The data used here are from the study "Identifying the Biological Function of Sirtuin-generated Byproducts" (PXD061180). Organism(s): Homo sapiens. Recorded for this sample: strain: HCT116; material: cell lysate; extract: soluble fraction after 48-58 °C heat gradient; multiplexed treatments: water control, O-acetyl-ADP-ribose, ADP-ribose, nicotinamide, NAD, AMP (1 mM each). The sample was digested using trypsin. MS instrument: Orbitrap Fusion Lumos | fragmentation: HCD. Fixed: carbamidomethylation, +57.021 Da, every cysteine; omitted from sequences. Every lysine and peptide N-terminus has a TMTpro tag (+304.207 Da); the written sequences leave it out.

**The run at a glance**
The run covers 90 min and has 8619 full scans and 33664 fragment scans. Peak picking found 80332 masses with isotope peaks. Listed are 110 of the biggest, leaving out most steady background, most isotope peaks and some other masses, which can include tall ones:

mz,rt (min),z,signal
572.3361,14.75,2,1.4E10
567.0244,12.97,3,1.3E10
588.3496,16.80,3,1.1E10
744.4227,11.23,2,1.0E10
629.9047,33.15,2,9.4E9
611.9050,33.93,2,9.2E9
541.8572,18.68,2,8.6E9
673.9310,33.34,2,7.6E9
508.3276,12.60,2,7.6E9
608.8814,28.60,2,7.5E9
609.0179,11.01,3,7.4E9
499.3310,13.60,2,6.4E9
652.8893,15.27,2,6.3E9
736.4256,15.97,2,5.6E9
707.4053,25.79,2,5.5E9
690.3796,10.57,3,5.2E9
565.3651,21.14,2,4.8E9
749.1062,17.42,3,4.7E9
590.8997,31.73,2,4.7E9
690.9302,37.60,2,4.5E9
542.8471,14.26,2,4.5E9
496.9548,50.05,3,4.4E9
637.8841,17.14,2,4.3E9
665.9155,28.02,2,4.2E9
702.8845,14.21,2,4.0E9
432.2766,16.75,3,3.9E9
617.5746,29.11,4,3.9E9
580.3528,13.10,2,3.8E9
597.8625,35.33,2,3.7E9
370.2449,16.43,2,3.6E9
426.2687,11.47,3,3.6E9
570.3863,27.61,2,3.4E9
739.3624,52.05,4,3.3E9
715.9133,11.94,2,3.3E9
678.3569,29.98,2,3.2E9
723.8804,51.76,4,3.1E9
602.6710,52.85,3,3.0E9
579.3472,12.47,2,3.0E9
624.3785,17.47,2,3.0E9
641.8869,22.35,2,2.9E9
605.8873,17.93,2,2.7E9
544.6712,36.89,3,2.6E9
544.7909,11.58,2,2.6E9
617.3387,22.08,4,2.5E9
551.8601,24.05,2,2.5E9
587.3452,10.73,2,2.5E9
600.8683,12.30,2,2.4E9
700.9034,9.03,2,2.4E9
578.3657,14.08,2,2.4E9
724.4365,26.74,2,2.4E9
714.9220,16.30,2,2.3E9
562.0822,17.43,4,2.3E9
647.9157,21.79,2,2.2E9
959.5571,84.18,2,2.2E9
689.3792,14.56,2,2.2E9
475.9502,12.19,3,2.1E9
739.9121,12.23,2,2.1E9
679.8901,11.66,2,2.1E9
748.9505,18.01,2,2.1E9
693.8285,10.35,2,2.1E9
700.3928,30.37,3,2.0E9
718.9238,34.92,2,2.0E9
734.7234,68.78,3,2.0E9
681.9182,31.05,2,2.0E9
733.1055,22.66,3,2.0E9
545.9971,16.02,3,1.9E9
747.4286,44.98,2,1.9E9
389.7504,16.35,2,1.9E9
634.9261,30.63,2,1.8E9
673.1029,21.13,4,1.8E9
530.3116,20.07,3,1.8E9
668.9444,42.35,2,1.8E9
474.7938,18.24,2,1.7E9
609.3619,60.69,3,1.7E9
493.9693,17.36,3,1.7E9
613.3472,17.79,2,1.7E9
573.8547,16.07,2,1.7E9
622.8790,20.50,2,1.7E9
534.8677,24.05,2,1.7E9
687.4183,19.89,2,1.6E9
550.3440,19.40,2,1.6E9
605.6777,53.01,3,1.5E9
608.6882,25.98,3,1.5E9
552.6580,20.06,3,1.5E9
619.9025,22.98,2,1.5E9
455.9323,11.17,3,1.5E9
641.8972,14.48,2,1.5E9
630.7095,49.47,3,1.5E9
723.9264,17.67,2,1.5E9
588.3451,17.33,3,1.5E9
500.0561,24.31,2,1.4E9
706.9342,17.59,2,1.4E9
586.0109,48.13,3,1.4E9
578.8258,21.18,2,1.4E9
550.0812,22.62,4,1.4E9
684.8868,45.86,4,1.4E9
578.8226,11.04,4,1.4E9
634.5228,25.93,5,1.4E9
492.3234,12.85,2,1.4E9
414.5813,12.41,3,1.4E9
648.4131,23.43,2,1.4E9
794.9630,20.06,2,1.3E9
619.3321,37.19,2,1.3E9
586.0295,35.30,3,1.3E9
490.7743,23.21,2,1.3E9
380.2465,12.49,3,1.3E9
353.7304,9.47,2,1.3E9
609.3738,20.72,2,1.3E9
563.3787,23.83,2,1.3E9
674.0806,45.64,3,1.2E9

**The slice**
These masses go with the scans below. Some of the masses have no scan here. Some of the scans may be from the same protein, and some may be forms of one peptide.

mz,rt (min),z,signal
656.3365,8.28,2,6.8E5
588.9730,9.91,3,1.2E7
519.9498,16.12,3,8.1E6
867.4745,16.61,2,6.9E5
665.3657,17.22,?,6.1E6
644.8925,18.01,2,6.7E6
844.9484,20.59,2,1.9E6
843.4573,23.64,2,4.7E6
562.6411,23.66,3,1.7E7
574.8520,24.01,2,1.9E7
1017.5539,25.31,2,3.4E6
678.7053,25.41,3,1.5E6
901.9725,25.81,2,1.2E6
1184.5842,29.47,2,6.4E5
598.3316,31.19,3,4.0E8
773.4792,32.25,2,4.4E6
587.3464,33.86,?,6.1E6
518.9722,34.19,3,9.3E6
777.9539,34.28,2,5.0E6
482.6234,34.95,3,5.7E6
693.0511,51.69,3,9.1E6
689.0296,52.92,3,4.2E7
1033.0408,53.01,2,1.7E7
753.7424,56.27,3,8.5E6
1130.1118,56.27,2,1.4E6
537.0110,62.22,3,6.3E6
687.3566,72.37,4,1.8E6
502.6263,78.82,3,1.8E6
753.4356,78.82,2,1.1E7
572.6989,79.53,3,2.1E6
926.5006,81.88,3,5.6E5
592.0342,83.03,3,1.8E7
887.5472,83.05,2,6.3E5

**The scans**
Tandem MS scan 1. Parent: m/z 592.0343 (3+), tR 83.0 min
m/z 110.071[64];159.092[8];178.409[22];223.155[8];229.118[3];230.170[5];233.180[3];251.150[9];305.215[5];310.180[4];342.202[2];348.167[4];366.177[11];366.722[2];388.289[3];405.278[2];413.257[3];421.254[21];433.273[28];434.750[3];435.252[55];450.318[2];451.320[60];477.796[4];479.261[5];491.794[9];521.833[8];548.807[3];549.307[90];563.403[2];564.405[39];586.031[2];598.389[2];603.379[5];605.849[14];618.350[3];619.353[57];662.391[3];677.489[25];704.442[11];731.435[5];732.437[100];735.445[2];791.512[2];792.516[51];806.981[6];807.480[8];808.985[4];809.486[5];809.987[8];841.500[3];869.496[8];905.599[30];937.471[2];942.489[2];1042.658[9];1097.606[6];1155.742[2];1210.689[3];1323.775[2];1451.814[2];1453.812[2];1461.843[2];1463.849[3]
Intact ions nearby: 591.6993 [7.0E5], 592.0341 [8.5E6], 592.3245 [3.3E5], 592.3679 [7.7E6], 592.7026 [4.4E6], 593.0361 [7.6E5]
What it could be:
1. QWLHLDLIK | confident, 99%
Source protein: Spermidine synthase (SRM, P19623)
Fragment ions: {"y1": 451.320, "y2": 564.405, "y3": 677.489, "y4": 792.516, "y5": 905.599, "y6": 1042.658, "y6++": 521.833, "y7": 1155.742, "b1": 433.273, "b2": 619.353, "b3": 732.437, "b4": 869.496, "b4++": 435.252, "b5++": 491.794, "b6": 1097.606, "b6++": 549.307, "b7": 1210.689, "b7++": 605.849, "b8": 1323.775, "b8++": 662.391, "a1": 405.278, "a3": 704.442, "a4": 841.500, "parent-H2O+++": 586.031, "internal LH-CO": 223.155, "internal LD": 229.118, "internal LH": 251.150, "internal LDL": 342.202, "internal HLD": 366.177, "internal LHLD": 479.261, "immonium H": 110.071, "immonium W": 159.092, "cleaved tag": 305.215}

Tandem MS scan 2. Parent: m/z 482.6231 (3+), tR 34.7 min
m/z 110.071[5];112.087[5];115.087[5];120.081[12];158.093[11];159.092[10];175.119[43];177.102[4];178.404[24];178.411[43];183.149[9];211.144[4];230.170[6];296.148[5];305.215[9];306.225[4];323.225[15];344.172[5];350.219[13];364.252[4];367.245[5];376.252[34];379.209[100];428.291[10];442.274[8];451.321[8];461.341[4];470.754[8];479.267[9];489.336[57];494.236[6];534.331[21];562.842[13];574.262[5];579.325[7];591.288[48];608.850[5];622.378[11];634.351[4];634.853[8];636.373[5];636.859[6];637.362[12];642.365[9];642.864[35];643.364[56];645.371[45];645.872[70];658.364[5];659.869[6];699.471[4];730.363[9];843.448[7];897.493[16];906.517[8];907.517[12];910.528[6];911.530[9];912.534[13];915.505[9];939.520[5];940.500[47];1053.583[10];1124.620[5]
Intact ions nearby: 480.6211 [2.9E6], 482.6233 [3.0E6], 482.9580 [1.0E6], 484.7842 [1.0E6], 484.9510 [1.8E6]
What it could be:
1. ALPLRPDGFR | confident, 99%
Source protein: Torsin-4A (TOR4A, Q9NXH8)
Fragment ions: {"y1": 175.119, "y3": 379.209, "y4": 494.236, "y5": 591.288, "y5++": 296.148, "y8++": 479.267, "b1": 376.252, "b2": 489.336, "b4": 699.471, "b5++": 428.291, "b7++": 534.331, "b8++": 562.842, "b9++": 636.373, "y1-NH3": 158.093, "y5-NH3": 574.262, "y6-NH3": 730.363, "y7-NH3": 843.448, "y8-H2O": 939.520, "y8-NH3": 940.500, "y8-NH3++": 470.754, "y9-NH3": 1053.583, "a2": 461.341, "internal LP-CO": 183.149, "internal LP": 211.144, "internal PLR": 367.245, "internal PLRPD": 579.325, "immonium R-NH3": 112.087, "immonium F": 120.081, "cleaved tag": 305.215}

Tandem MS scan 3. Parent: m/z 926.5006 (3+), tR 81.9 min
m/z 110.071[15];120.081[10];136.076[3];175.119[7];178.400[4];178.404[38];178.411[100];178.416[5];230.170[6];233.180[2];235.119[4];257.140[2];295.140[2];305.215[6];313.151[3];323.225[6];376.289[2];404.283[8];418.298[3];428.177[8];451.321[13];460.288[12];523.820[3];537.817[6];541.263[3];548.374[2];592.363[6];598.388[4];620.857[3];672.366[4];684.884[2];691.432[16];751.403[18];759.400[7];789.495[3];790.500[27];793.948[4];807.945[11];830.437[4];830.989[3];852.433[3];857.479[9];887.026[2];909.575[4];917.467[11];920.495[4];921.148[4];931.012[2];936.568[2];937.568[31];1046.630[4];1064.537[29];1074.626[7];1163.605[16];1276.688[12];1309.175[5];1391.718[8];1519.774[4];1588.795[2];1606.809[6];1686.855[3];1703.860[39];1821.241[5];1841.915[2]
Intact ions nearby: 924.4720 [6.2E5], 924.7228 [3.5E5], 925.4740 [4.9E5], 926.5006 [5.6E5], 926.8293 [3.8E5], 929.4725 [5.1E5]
What it could be:
1. VTSVVFHPSQDLVFSASPDATIR | confident, 99%
Source protein: Pre-mRNA-processing factor 19 (PRPF19, Q9UMS4)
Fragment ions: {"y1": 175.119, "y4": 460.288, "y6": 672.366, "y7": 759.400, "y8": 830.437, "y9": 917.467, "y10": 1064.537, "y11": 1163.605, "y12": 1276.688, "y13": 1391.718, "y14": 1519.774, "y15": 1606.809, "y16": 1703.860, "y16++": 852.433, "b1": 404.283, "b3": 592.363, "b4": 691.432, "b5": 790.500, "b6": 937.568, "b7": 1074.626, "b7++": 537.817, "b11++": 751.403, "b12++": 807.945, "b13++": 857.479, "b14++": 931.012, "y15-H2O": 1588.795, "b9-H2O++": 620.857, "b10-H2O++": 684.884, "a1": 376.289, "a6": 909.575, "a7": 1046.630, "parent-H2O+++": 920.495, "internal HP": 235.119, "internal PSQ-H2O": 295.140, "internal PSQ": 313.151, "internal PSQD": 428.177, "internal PSQDL": 541.263, "immonium H": 110.071, "immonium F": 120.081, "cleaved tag": 305.215}

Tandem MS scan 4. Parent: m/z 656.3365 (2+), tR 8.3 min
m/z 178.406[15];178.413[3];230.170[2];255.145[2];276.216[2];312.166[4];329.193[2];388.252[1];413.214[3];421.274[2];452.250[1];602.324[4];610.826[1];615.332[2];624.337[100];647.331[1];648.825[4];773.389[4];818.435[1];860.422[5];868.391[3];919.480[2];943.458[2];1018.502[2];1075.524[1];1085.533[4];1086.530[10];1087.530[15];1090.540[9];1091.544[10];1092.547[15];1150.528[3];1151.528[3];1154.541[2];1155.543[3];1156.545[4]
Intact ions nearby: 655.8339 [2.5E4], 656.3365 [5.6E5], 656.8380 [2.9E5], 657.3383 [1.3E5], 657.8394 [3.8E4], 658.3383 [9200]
What it could be:
1. M[Oxidation]SGGASATGPR | probable, 90%
Source protein: Ubiquitin carboxyl-terminal hydrolase 19 (USP19, O94966)
Fragment ions: {"y3": 329.193, "y9": 773.389, "y10": 860.422, "b1": 452.250, "y2-NH3": 255.145, "y3-NH3": 312.166, "y4-NH3": 413.214, "b7-CH4SO": 818.435, "b8-CH4SO": 919.480, "parent-CH4SO++": 624.337, "parent-H2O++": 647.331}

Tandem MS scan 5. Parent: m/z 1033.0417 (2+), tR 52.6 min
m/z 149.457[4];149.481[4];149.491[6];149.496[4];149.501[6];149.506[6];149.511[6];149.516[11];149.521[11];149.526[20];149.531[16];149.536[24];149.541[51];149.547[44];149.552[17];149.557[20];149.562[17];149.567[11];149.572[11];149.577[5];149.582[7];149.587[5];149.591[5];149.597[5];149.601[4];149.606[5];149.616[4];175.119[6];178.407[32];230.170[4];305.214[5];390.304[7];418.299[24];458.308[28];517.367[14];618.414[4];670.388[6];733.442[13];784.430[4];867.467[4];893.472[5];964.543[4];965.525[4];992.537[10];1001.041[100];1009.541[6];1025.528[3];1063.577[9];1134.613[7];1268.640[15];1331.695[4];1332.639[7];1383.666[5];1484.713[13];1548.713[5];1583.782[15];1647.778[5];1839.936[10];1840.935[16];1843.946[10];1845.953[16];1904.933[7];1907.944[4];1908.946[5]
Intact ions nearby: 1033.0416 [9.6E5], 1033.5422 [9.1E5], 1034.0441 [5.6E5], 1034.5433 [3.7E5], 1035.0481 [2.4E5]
What it could be:
1. LVTDCVAAM[Oxidation]NPDAVLR | confident, 99%
Source protein: 3'(2'),5'-bisphosphate nucleotidase 1 (BPNT1, O95861)
Fragment ions: {"y1": 175.119, "y4": 458.308, "y6": 670.388, "y7": 784.430, "y12": 1332.639, "y14": 1548.713, "y15": 1647.778, "b1": 418.299, "b2": 517.367, "b3": 618.414, "b4": 733.442, "b5": 893.472, "b6": 992.537, "b7": 1063.577, "b8": 1134.613, "y8-CH4SO": 867.467, "y10-CH4SO": 1009.541, "y12-CH4SO": 1268.640, "y13-CH4SO": 1383.666, "y14-CH4SO": 1484.713, "y15-CH4SO": 1583.782, "b10-CH4SO": 1331.695, "a1": 390.304, "a6": 964.543, "parent-CH4SO++": 1001.041, "cleaved tag": 305.214}

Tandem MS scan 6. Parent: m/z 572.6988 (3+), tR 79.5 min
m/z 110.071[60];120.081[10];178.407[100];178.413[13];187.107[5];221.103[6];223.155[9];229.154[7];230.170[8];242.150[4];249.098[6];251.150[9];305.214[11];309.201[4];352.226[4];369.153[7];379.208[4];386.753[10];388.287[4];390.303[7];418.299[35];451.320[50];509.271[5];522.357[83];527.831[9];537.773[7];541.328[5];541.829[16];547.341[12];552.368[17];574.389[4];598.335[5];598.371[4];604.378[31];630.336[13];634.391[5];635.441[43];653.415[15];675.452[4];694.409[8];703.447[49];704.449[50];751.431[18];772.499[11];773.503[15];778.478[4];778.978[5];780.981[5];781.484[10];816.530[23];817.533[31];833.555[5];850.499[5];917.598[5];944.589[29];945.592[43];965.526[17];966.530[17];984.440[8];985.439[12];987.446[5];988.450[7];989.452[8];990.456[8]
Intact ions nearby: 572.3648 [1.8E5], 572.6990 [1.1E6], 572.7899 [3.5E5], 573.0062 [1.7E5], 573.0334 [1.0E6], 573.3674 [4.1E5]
What it could be:
1. IWVLQHLAK | confident, 99%
Source protein: Protein prenyltransferase alpha subunit repeat-containing protein 1 (PTAR1, Q7Z6K3)
Fragment ions: {"y1": 451.320, "y2": 522.357, "y3": 635.441, "y4": 772.499, "y4++": 386.753, "b1": 418.299, "b2": 604.378, "b3": 703.447, "b4": 816.530, "b5": 944.589, "b6++": 541.328, "a1": 390.303, "a3": 675.452, "internal HL-CO": 223.155, "internal LQ": 242.150, "internal HL": 251.150, "internal LQH": 379.208, "immonium H": 110.071, "cleaved tag": 305.214}

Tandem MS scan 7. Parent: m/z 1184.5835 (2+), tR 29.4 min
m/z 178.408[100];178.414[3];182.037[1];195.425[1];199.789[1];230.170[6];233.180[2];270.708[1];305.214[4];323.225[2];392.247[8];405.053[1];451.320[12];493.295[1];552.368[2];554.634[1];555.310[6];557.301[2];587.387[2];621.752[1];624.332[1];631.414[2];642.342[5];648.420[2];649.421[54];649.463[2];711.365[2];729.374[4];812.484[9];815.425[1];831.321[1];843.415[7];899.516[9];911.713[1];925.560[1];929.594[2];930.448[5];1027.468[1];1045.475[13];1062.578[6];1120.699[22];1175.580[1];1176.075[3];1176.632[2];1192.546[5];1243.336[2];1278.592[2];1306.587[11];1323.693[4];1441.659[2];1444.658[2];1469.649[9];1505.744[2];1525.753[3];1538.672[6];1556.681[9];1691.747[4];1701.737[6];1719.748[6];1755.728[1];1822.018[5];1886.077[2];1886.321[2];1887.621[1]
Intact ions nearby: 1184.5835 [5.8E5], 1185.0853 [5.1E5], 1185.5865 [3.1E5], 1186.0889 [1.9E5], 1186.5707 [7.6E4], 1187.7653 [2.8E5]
What it could be:
1. SYSSNSDFNYSYPTK | confident, 99%
Source protein: Sodium-coupled neutral amino acid symporter 2 (SLC38A2, Q96QD8)
Fragment ions: {"y1": 451.320, "y2": 552.368, "y3": 649.421, "y4": 812.484, "y5": 899.516, "y6": 1062.578, "y7": 1176.632, "y8": 1323.693, "y10": 1525.753, "b1": 392.247, "b2": 555.310, "b3": 642.342, "b4": 729.374, "b5": 843.415, "b6": 930.448, "b7": 1045.475, "b8": 1192.546, "b9": 1306.587, "b10": 1469.649, "b11": 1556.681, "b12": 1719.748, "y3-H2O": 631.414, "b3-H2O": 624.332, "b4-H2O": 711.365, "b7-H2O": 1027.468, "b11-H2O": 1538.672, "b12-H2O": 1701.737, "a5": 815.425, "a9": 1278.592, "a10": 1441.659, "a12": 1691.747, "parent-H2O++": 1175.580, "parent-NH3++": 1176.075, "cleaved tag": 305.214}

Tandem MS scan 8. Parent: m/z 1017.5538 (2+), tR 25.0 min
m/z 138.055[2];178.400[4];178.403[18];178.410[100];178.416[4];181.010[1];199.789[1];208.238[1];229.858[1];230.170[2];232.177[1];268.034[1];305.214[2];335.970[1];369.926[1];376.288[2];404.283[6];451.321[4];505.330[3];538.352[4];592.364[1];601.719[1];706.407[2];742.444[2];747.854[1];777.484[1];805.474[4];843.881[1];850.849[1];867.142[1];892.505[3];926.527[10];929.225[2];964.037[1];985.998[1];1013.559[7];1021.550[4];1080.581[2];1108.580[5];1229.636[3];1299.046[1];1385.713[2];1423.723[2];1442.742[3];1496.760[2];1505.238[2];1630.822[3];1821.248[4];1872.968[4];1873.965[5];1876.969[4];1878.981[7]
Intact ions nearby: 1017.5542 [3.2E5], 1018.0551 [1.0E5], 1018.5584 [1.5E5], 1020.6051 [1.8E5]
What it could be:
1. VTSGGVSESPSGFSK | confident, 99%
Source protein: Serine/threonine-protein kinase Chk1 (CHEK1, O14757)
Fragment ions: {"y1": 451.321, "y2": 538.352, "y4": 742.444, "y6": 926.527, "y7": 1013.559, "y9": 1229.636, "y11": 1385.713, "y12": 1442.742, "y14": 1630.822, "b1": 404.283, "b2": 505.330, "b3": 592.364, "b5": 706.407, "b6": 805.474, "b7": 892.505, "b8": 1021.550, "b9": 1108.580, "b13": 1496.760, "a1": 376.288, "a6": 777.484, "a9": 1080.581, "cleaved tag": 305.214}

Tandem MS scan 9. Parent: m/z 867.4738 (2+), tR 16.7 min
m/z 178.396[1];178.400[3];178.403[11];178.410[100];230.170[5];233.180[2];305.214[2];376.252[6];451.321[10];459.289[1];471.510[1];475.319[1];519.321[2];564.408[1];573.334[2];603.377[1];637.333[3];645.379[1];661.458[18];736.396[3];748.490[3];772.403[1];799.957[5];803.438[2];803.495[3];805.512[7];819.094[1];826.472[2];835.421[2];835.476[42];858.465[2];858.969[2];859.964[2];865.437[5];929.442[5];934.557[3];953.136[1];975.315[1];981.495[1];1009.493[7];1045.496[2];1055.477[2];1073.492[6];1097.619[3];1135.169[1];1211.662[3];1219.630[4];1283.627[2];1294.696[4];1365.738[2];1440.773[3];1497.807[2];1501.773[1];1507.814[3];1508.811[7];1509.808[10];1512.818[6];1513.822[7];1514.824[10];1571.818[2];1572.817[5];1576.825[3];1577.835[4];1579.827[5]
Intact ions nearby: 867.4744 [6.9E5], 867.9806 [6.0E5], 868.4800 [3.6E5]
What it could be:
1. AM[Oxidation]NYEGSPIK | confident, 99%
Source protein: Nucleophosmin (NPM1, P06748)
Fragment ions: {"y1": 451.321, "y2": 564.408, "y3": 661.458, "y4": 748.490, "y5": 805.512, "y6": 934.557, "y7": 1097.619, "y8": 1211.662, "b1": 376.252, "b3": 637.333, "b5": 929.442, "b7": 1073.492, "b9": 1283.627, "y9-CH4SO": 1294.696, "b2-CH4SO": 459.289, "b3-CH4SO": 573.334, "b4-CH4SO": 736.396, "b5-CH4SO": 865.437, "b7-CH4SO": 1009.493, "b7-H2O": 1055.477, "b9-CH4SO": 1219.630, "a7": 1045.496, "parent-CH4SO++": 835.476, "parent-H2O++": 858.465, "parent-NH3++": 858.969, "cleaved tag": 305.214}

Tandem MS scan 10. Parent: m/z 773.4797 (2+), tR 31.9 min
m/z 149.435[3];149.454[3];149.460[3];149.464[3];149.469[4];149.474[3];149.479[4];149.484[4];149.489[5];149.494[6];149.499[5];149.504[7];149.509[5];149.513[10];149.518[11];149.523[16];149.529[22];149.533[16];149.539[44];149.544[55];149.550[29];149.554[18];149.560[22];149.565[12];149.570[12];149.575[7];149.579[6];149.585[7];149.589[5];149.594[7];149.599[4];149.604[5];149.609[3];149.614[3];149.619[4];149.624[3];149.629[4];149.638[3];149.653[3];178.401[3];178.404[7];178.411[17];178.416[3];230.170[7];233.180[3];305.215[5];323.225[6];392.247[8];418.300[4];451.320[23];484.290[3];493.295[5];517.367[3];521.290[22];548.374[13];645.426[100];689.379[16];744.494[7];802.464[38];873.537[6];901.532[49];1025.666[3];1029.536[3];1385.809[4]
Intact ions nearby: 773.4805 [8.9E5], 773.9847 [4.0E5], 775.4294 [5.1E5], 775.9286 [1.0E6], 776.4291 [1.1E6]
What it could be:
1. SEPALVPPK | probable, 95%
Source protein: Protein prenyltransferase alpha subunit repeat-containing protein 1 (PTAR1, Q7Z6K3)
Fragment ions: {"y1": 451.320, "y2": 548.374, "y3": 645.426, "y4": 744.494, "y7": 1025.666, "b1": 392.247, "b2": 521.290, "b4": 689.379, "b5": 802.464, "b6": 901.532, "a2": 493.295, "a6": 873.537, "cleaved tag": 305.215}

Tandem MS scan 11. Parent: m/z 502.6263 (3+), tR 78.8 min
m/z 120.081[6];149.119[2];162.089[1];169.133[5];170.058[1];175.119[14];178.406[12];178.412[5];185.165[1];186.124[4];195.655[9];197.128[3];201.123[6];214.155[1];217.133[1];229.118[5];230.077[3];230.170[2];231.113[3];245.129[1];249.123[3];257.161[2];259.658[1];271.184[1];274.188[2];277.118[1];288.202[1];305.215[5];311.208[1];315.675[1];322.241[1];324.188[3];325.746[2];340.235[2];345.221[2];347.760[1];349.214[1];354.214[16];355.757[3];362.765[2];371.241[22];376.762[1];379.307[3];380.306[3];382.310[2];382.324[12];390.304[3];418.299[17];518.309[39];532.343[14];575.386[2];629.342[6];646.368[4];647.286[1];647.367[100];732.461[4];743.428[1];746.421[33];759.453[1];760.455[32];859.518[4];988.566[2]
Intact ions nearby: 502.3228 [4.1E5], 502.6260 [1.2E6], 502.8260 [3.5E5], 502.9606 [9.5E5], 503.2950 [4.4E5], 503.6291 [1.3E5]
What it could be:
1. INDLVEFPVR | confident, 99%
Source protein: Ubiquitin carboxyl-terminal hydrolase 19 (USP19, O94966)
Fragment ions: {"y1": 175.119, "y2": 274.188, "y3": 371.241, "y3++": 186.124, "y4": 518.309, "y4++": 259.658, "y6": 746.421, "b1": 418.299, "b2": 532.343, "b3": 647.367, "b4": 760.455, "b5": 859.518, "b6": 988.566, "y2-NH3": 257.161, "y3-NH3": 354.214, "y5-H2O": 629.342, "b4-NH3": 743.428, "a1": 390.304, "a4": 732.461, "internal PV-CO": 169.133, "internal PV": 197.128, "internal DL-CO": 201.123, "internal FP-CO": 217.133, "internal DL": 229.118, "internal ND": 230.077, "internal FP": 245.129, "internal EF-CO": 249.123, "internal EF": 277.118, "immonium F": 120.081, "cleaved tag": 305.215}

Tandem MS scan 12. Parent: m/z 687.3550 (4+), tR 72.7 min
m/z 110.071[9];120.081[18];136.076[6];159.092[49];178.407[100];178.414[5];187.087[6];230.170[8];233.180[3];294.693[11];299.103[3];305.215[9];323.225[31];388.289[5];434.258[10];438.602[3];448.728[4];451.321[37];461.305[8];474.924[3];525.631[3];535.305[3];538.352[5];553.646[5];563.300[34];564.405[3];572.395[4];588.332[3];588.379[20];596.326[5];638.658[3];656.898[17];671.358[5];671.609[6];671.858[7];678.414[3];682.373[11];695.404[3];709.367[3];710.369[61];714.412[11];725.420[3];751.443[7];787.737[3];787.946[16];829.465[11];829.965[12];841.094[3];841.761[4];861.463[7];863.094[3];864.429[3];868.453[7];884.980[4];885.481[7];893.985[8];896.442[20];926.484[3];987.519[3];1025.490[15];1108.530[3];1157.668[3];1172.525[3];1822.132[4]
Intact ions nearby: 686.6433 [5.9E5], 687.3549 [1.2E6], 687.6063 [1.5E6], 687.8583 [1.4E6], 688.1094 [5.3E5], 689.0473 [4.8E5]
What it could be: no reliable match

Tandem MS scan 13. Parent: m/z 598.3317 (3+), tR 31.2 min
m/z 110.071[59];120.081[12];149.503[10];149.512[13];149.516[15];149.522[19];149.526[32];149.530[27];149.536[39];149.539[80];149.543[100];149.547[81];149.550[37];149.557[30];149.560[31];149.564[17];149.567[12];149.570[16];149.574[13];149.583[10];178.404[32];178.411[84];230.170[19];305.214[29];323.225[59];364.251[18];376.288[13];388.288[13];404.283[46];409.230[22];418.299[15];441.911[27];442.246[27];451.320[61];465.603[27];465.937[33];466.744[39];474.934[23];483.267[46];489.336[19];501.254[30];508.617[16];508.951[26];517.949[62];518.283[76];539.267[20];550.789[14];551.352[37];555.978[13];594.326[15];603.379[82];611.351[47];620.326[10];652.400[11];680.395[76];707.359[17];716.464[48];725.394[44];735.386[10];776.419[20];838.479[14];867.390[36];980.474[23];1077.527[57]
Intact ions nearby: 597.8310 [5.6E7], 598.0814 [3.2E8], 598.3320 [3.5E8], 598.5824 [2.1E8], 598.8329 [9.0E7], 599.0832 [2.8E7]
What it could be:
1. IANLPLCSHPNPR | confident, 99%
Source protein: Spermidine synthase (SRM, P19623)
Fragment ions: {"y4": 483.267, "y5": 620.326, "y6": 707.359, "y7": 867.390, "y8": 980.474, "y9": 1077.527, "y9++": 539.267, "b1": 418.299, "b2": 489.336, "b3": 603.379, "b4": 716.464, "immonium H": 110.071, "cleaved tag": 305.214}

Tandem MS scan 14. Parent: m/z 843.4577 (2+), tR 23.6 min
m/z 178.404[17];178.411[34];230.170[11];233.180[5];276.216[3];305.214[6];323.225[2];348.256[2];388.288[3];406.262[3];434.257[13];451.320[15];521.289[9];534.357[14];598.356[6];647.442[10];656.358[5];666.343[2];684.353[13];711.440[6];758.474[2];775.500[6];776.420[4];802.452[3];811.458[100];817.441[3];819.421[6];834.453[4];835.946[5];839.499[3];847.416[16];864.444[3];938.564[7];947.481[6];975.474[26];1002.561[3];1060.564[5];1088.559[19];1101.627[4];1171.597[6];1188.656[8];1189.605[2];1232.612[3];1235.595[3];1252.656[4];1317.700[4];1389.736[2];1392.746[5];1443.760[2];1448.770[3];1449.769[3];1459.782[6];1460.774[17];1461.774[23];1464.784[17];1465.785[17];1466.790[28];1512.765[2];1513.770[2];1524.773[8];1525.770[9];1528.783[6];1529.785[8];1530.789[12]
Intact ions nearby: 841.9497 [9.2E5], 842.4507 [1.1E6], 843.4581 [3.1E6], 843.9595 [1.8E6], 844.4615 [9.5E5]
What it could be:
1. ESYYQLM[Oxidation]K | confident, 99%
Source protein: Spermidine synthase (SRM, P19623)
Fragment ions: {"y1": 451.320, "y2": 598.356, "y3": 711.440, "y4": 839.499, "y5": 1002.561, "y7": 1252.656, "b1": 434.257, "b2": 521.289, "b3": 684.353, "b4": 847.416, "b5": 975.474, "b6": 1088.559, "b7": 1235.595, "y2-CH4SO": 534.357, "y3-CH4SO": 647.442, "y4-CH4SO": 775.500, "y5-CH4SO": 938.564, "y6-CH4SO": 1101.627, "y7-CH4SO": 1188.656, "b3-H2O": 666.343, "b7-CH4SO": 1171.597, "a1": 406.262, "a3": 656.358, "a4": 819.421, "a5": 947.481, "a6": 1060.564, "parent-CH4SO++": 811.458, "parent-H2O++": 834.453, "cleaved tag": 305.214}

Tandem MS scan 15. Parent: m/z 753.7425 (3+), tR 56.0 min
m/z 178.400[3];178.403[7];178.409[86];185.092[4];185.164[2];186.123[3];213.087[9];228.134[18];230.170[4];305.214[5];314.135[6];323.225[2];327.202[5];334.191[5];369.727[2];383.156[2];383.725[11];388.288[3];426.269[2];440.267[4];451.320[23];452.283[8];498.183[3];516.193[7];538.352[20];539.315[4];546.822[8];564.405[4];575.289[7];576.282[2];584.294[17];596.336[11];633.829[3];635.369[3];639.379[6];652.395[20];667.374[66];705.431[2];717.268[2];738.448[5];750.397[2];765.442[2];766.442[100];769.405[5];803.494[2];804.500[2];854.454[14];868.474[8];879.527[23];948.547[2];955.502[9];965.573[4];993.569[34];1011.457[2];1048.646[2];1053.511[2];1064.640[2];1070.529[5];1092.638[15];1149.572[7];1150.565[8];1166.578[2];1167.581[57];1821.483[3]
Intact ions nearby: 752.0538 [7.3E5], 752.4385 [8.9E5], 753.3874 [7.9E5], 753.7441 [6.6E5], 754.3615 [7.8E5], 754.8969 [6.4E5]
What it could be:
1. FSGAVLNVPDTSDNSK | confident, 99%
Source protein: Serine/threonine-protein kinase MRCK beta (CDC42BPB, Q9Y5S2)
Fragment ions: {"y1": 451.320, "y2": 538.352, "y3": 652.395, "y5": 854.454, "y6": 955.502, "y7": 1070.529, "y8": 1167.581, "y8++": 584.294, "y9++": 633.829, "b1": 452.283, "b2": 539.315, "b3": 596.336, "b4": 667.374, "b5": 766.442, "b6": 879.527, "b7": 993.569, "b8": 1092.638, "y3-NH3": 635.369, "y4-NH3": 750.397, "y7-NH3": 1053.511, "y8-H2O": 1149.572, "y8-NH3": 1150.565, "y8-H2O++": 575.289, "a4": 639.379, "a5": 738.448, "a7": 965.573, "a8": 1064.640, "internal PD-CO": 185.092, "internal PD": 213.087, "internal LN": 228.134, "internal PDT": 314.135, "internal VLN": 327.202, "internal VLNV": 426.269, "internal PDTSD": 516.193, "cleaved tag": 305.214}

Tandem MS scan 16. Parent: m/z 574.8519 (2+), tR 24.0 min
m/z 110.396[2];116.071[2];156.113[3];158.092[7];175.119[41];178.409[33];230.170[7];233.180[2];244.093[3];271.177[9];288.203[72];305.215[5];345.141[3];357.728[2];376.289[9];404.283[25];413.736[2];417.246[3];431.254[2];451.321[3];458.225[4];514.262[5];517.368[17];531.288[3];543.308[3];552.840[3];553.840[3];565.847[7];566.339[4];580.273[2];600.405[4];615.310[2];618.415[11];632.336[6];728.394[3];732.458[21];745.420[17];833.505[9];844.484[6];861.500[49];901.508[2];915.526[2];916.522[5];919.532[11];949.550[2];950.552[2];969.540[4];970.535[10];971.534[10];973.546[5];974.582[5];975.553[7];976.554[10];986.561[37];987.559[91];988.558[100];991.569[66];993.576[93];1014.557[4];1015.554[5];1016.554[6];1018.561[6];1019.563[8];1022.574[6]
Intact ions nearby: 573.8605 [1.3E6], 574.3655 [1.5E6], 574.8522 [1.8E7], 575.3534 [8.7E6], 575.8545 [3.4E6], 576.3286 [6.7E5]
What it could be:
1. VLTNELR | confident, 99%
Source protein: Proteasome subunit alpha type-4 (PSMA4, P25789)
Fragment ions: {"y1": 175.119, "y2": 288.203, "y3": 417.246, "y4": 531.288, "y5": 632.336, "y6": 745.420, "b1": 404.283, "b2": 517.368, "b3": 618.415, "b4": 732.458, "b5": 861.500, "b6": 974.582, "y1-NH3": 158.092, "y2-NH3": 271.177, "y4-NH3": 514.262, "y5-NH3": 615.310, "y6-NH3": 728.394, "b3-H2O": 600.405, "a1": 376.289, "a5": 833.505, "parent-H2O++": 565.847, "parent-NH3++": 566.339, "internal TNE": 345.141, "internal LTNE": 458.225, "cleaved tag": 305.215}

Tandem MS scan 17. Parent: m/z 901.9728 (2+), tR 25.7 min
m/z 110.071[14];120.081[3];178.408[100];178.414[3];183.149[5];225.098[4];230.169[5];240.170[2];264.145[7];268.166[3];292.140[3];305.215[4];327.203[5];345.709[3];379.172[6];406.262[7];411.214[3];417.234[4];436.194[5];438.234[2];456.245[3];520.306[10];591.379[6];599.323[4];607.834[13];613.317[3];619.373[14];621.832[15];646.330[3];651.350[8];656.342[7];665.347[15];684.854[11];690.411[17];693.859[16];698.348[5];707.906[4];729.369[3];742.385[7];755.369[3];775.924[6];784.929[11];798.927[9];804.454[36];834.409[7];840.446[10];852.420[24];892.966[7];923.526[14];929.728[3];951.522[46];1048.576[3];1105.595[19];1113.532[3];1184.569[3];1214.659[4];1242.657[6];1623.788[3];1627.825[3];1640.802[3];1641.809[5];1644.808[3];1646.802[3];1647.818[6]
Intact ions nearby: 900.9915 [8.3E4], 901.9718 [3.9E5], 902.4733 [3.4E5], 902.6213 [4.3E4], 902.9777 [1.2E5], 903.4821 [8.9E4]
What it could be:
1. TNVANFPGHSGPITS | confident, 99%
Source protein: Pre-mRNA-processing factor 19 (PRPF19, Q9UMS4)
Fragment ions: {"y4": 417.234, "y7": 698.348, "y8": 755.369, "y9": 852.420, "y11": 1113.532, "y12": 1184.569, "b1": 406.262, "b2": 520.306, "b3": 619.373, "b4": 690.411, "b5": 804.454, "b6": 951.522, "b7": 1048.576, "b8": 1105.595, "b9": 1242.657, "b9++": 621.832, "b10++": 665.347, "b11++": 693.859, "b12++": 742.385, "b13++": 798.927, "y5-H2O": 456.245, "y9-H2O": 834.409, "b9-NH3++": 613.317, "b10-H2O++": 656.342, "b11-H2O++": 684.854, "b14-H2O++": 840.446, "a3": 591.379, "a6": 923.526, "a9": 1214.659, "parent-H2O++": 892.966, "internal HS": 225.098, "internal GPI": 268.166, "internal PGH": 292.140, "internal PGHS": 379.172, "internal PGHSG": 436.194, "immonium H": 110.071, "immonium F": 120.081, "cleaved tag": 305.215}

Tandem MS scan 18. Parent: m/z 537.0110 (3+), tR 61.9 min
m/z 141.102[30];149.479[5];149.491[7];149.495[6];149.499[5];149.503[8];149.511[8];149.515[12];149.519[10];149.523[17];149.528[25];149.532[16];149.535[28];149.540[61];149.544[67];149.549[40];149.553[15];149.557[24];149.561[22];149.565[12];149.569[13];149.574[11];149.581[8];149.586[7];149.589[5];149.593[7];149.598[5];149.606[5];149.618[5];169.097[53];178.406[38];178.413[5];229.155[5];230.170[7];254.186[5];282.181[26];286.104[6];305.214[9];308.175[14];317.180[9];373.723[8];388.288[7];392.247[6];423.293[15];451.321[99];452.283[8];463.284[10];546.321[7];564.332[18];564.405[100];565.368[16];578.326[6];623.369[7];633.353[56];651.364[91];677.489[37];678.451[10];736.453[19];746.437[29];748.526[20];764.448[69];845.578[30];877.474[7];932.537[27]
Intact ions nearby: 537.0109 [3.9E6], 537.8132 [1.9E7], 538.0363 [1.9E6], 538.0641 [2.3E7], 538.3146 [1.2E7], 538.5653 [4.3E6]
What it could be:
1. SATSIPAILK | confident, 99%
Source protein: Pre-mRNA-processing factor 19 (PRPF19, Q9UMS4)
Fragment ions: {"y1": 451.321, "y2": 564.405, "y3": 677.489, "y4": 748.526, "y5": 845.578, "y5++": 423.293, "b1": 392.247, "b2": 463.284, "b3": 564.332, "b4": 651.364, "b5": 764.448, "b7": 932.537, "y8-NH3++": 565.368, "b3-H2O": 546.321, "b4-H2O": 633.353, "b5-H2O": 746.437, "a4": 623.369, "a5": 736.453, "internal PA-CO": 141.102, "internal PA": 169.097, "internal IPA": 282.181, "cleaved tag": 305.214}

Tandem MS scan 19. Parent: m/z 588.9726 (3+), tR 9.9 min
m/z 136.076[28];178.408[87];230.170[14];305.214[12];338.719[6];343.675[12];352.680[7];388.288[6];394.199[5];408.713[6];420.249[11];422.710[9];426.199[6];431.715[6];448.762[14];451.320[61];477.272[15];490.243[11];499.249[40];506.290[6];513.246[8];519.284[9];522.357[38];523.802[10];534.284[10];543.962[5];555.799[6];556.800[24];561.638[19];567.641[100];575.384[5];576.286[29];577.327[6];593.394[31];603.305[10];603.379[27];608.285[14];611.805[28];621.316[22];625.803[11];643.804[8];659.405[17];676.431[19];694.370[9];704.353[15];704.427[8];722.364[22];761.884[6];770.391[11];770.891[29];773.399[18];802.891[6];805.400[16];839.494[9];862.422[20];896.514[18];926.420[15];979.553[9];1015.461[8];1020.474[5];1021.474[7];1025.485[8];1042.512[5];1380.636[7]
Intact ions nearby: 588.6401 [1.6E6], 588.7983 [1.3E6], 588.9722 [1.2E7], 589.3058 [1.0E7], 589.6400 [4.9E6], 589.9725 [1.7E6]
What it could be: unknown

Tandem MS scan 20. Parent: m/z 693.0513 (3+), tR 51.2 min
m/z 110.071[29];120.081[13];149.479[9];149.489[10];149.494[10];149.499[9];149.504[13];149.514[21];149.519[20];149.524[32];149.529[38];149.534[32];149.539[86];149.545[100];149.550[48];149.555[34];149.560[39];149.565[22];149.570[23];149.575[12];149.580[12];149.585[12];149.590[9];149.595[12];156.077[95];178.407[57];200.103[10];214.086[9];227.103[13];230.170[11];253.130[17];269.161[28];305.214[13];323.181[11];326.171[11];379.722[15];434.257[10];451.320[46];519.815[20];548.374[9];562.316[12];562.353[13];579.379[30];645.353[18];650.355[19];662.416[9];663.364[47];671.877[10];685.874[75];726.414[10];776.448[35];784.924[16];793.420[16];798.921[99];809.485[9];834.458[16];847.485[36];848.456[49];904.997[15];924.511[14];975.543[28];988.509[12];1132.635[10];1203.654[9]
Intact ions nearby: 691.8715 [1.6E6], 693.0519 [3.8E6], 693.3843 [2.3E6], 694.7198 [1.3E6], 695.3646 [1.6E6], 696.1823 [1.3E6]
What it could be:
1. KWDTCAPEVILH | probable, 90%
Source protein: 3'(2'),5'-bisphosphate nucleotidase 1 (BPNT1, O95861)
Fragment ions: {"y1": 156.077, "y2": 269.161, "b3++": 519.815, "b5++": 650.355, "b6++": 685.874, "b8++": 798.921, "b9++": 848.456, "b10++": 904.997, "internal PEV": 326.171, "immonium H": 110.071, "cleaved tag": 305.214}

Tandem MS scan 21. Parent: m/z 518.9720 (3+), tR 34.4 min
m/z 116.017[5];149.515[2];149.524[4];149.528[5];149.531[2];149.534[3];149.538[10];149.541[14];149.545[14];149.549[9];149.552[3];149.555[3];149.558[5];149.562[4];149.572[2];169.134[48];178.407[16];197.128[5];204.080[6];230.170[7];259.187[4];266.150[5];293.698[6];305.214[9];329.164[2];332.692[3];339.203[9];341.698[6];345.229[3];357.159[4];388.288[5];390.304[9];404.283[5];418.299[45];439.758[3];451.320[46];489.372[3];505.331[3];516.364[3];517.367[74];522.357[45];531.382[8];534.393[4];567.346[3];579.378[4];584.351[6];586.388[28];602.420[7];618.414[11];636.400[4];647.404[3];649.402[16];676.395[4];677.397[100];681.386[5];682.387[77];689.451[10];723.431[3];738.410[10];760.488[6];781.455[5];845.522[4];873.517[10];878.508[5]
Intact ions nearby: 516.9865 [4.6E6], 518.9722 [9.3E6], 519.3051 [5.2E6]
What it could be:
1. LVCPVCAK | confident, 99%
Source protein: Ubiquitin carboxyl-terminal hydrolase 19 (USP19, O94966)
Fragment ions: {"y1": 451.320, "y2": 522.357, "y3": 682.387, "y3++": 341.698, "y4": 781.455, "y5": 878.508, "y5++": 439.758, "b1": 418.299, "b2": 517.367, "b3": 677.397, "b5": 873.517, "y2-NH3": 505.331, "a1": 390.304, "a2": 489.372, "a3": 649.402, "a5": 845.522, "internal PV-CO": 169.134, "internal PV": 197.128, "internal VCP": 357.159, "cleaved tag": 305.214}

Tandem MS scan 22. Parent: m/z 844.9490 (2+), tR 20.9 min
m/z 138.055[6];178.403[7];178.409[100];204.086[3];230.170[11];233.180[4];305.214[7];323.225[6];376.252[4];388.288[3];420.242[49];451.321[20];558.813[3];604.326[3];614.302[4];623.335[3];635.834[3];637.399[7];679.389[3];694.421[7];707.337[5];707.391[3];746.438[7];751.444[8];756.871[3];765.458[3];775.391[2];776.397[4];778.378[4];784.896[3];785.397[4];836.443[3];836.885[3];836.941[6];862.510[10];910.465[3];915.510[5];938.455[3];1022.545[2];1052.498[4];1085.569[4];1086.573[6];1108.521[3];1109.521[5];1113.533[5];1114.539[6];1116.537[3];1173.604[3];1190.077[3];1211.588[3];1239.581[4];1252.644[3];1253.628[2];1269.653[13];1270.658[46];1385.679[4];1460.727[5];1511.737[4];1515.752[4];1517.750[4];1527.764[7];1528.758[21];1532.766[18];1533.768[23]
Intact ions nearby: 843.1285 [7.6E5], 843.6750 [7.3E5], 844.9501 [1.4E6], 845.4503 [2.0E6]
What it could be:
1. DPSGNYGGWK | confident, 99%
Source protein: Proteasome subunit alpha type-4 (PSMA4, P25789)
Fragment ions: {"y1": 451.321, "y2": 637.399, "y3": 694.421, "y4": 751.444, "y7": 1085.569, "y9": 1269.653, "b1": 420.242, "b3": 604.326, "b5": 775.391, "b6": 938.455, "b8": 1052.498, "a6": 910.465, "parent-NH3++": 836.443, "cleaved tag": 305.214}

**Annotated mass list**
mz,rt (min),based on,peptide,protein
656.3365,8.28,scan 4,M[Oxidation]SGGASATGPR,USP19
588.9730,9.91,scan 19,unknown,-
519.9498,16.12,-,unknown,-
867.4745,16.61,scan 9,AM[Oxidation]NYEGSPIK,NPM1
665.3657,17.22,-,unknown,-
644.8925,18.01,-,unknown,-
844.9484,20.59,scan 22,DPSGNYGGWK,PSMA4
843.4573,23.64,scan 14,ESYYQLM[Oxidation]K,SRM
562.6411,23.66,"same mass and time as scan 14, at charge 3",ESYYQLM[Oxidation]K,SRM
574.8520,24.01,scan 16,VLTNELR,PSMA4
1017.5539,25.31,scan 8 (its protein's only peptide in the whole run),VTSGGVSESPSGFSK,CHEK1 (rests on one peptide)
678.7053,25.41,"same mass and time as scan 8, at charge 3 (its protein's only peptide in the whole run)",VTSGGVSESPSGFSK,CHEK1 (rests on one peptide)
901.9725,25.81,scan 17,TNVANFPGHSGPITS,PRPF19
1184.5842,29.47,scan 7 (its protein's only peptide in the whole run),SYSSNSDFNYSYPTK,SLC38A2 (rests on one peptide)
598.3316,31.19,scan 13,IANLPLCSHPNPR,SRM
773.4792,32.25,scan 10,SEPALVPPK,PTAR1
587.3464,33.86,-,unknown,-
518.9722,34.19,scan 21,LVCPVCAK,USP19
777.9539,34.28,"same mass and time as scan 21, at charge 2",LVCPVCAK,USP19
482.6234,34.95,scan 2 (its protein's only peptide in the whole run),ALPLRPDGFR,TOR4A (rests on one peptide)
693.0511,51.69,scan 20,KWDTCAPEVILH,BPNT1
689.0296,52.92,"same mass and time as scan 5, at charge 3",LVTDCVAAM[Oxidation]NPDAVLR,BPNT1
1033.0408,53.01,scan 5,LVTDCVAAM[Oxidation]NPDAVLR,BPNT1
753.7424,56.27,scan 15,FSGAVLNVPDTSDNSK,CDC42BPB
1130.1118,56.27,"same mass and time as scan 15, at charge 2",FSGAVLNVPDTSDNSK,CDC42BPB
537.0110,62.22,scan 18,SATSIPAILK,PRPF19
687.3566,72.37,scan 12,unknown,-
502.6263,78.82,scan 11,INDLVEFPVR,USP19
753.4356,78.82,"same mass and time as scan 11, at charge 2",INDLVEFPVR,USP19
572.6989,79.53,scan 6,IWVLQHLAK,PTAR1
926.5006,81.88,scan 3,VTSVVFHPSQDLVFSASPDATIR,PRPF19
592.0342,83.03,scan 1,QWLHLDLIK,SRM
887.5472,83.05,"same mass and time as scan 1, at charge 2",QWLHLDLIK,SRM

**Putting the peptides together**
- Scans 1, 13 and 14: 3 peptides of Spermidine synthase (SRM, P19623). These scans cover residues 83-95, 187-194 and 210-218 of its 302 residues.
- Scans 3, 17 and 18: 3 peptides of Pre-mRNA-processing factor 19 (PRPF19, Q9UMS4). These scans cover residues 67-76, 267-289 and 383-397 of its 504 residues.
- Scans 4, 11 and 21: 3 peptides of Ubiquitin carboxyl-terminal hydrolase 19 (USP19, O94966). These scans cover residues 1-11, 654-661 and 1121-1130 of its 1318 residues.
- Scans 5 and 20: 2 peptides of 3'(2'),5'-bisphosphate nucleotidase 1 (BPNT1, O95861). These scans cover residues 202-217 and 245-256 of its 308 residues.
- Scans 6 and 10: 2 peptides of Protein prenyltransferase alpha subunit repeat-containing protein 1 (PTAR1, Q7Z6K3). These scans cover residues 202-210 and 265-273 of its 402 residues.
- Scans 16 and 22: 2 peptides of Proteasome subunit alpha type-4 (PSMA4, P25789). These scans cover residues 85-91 and 151-160 of its 261 residues.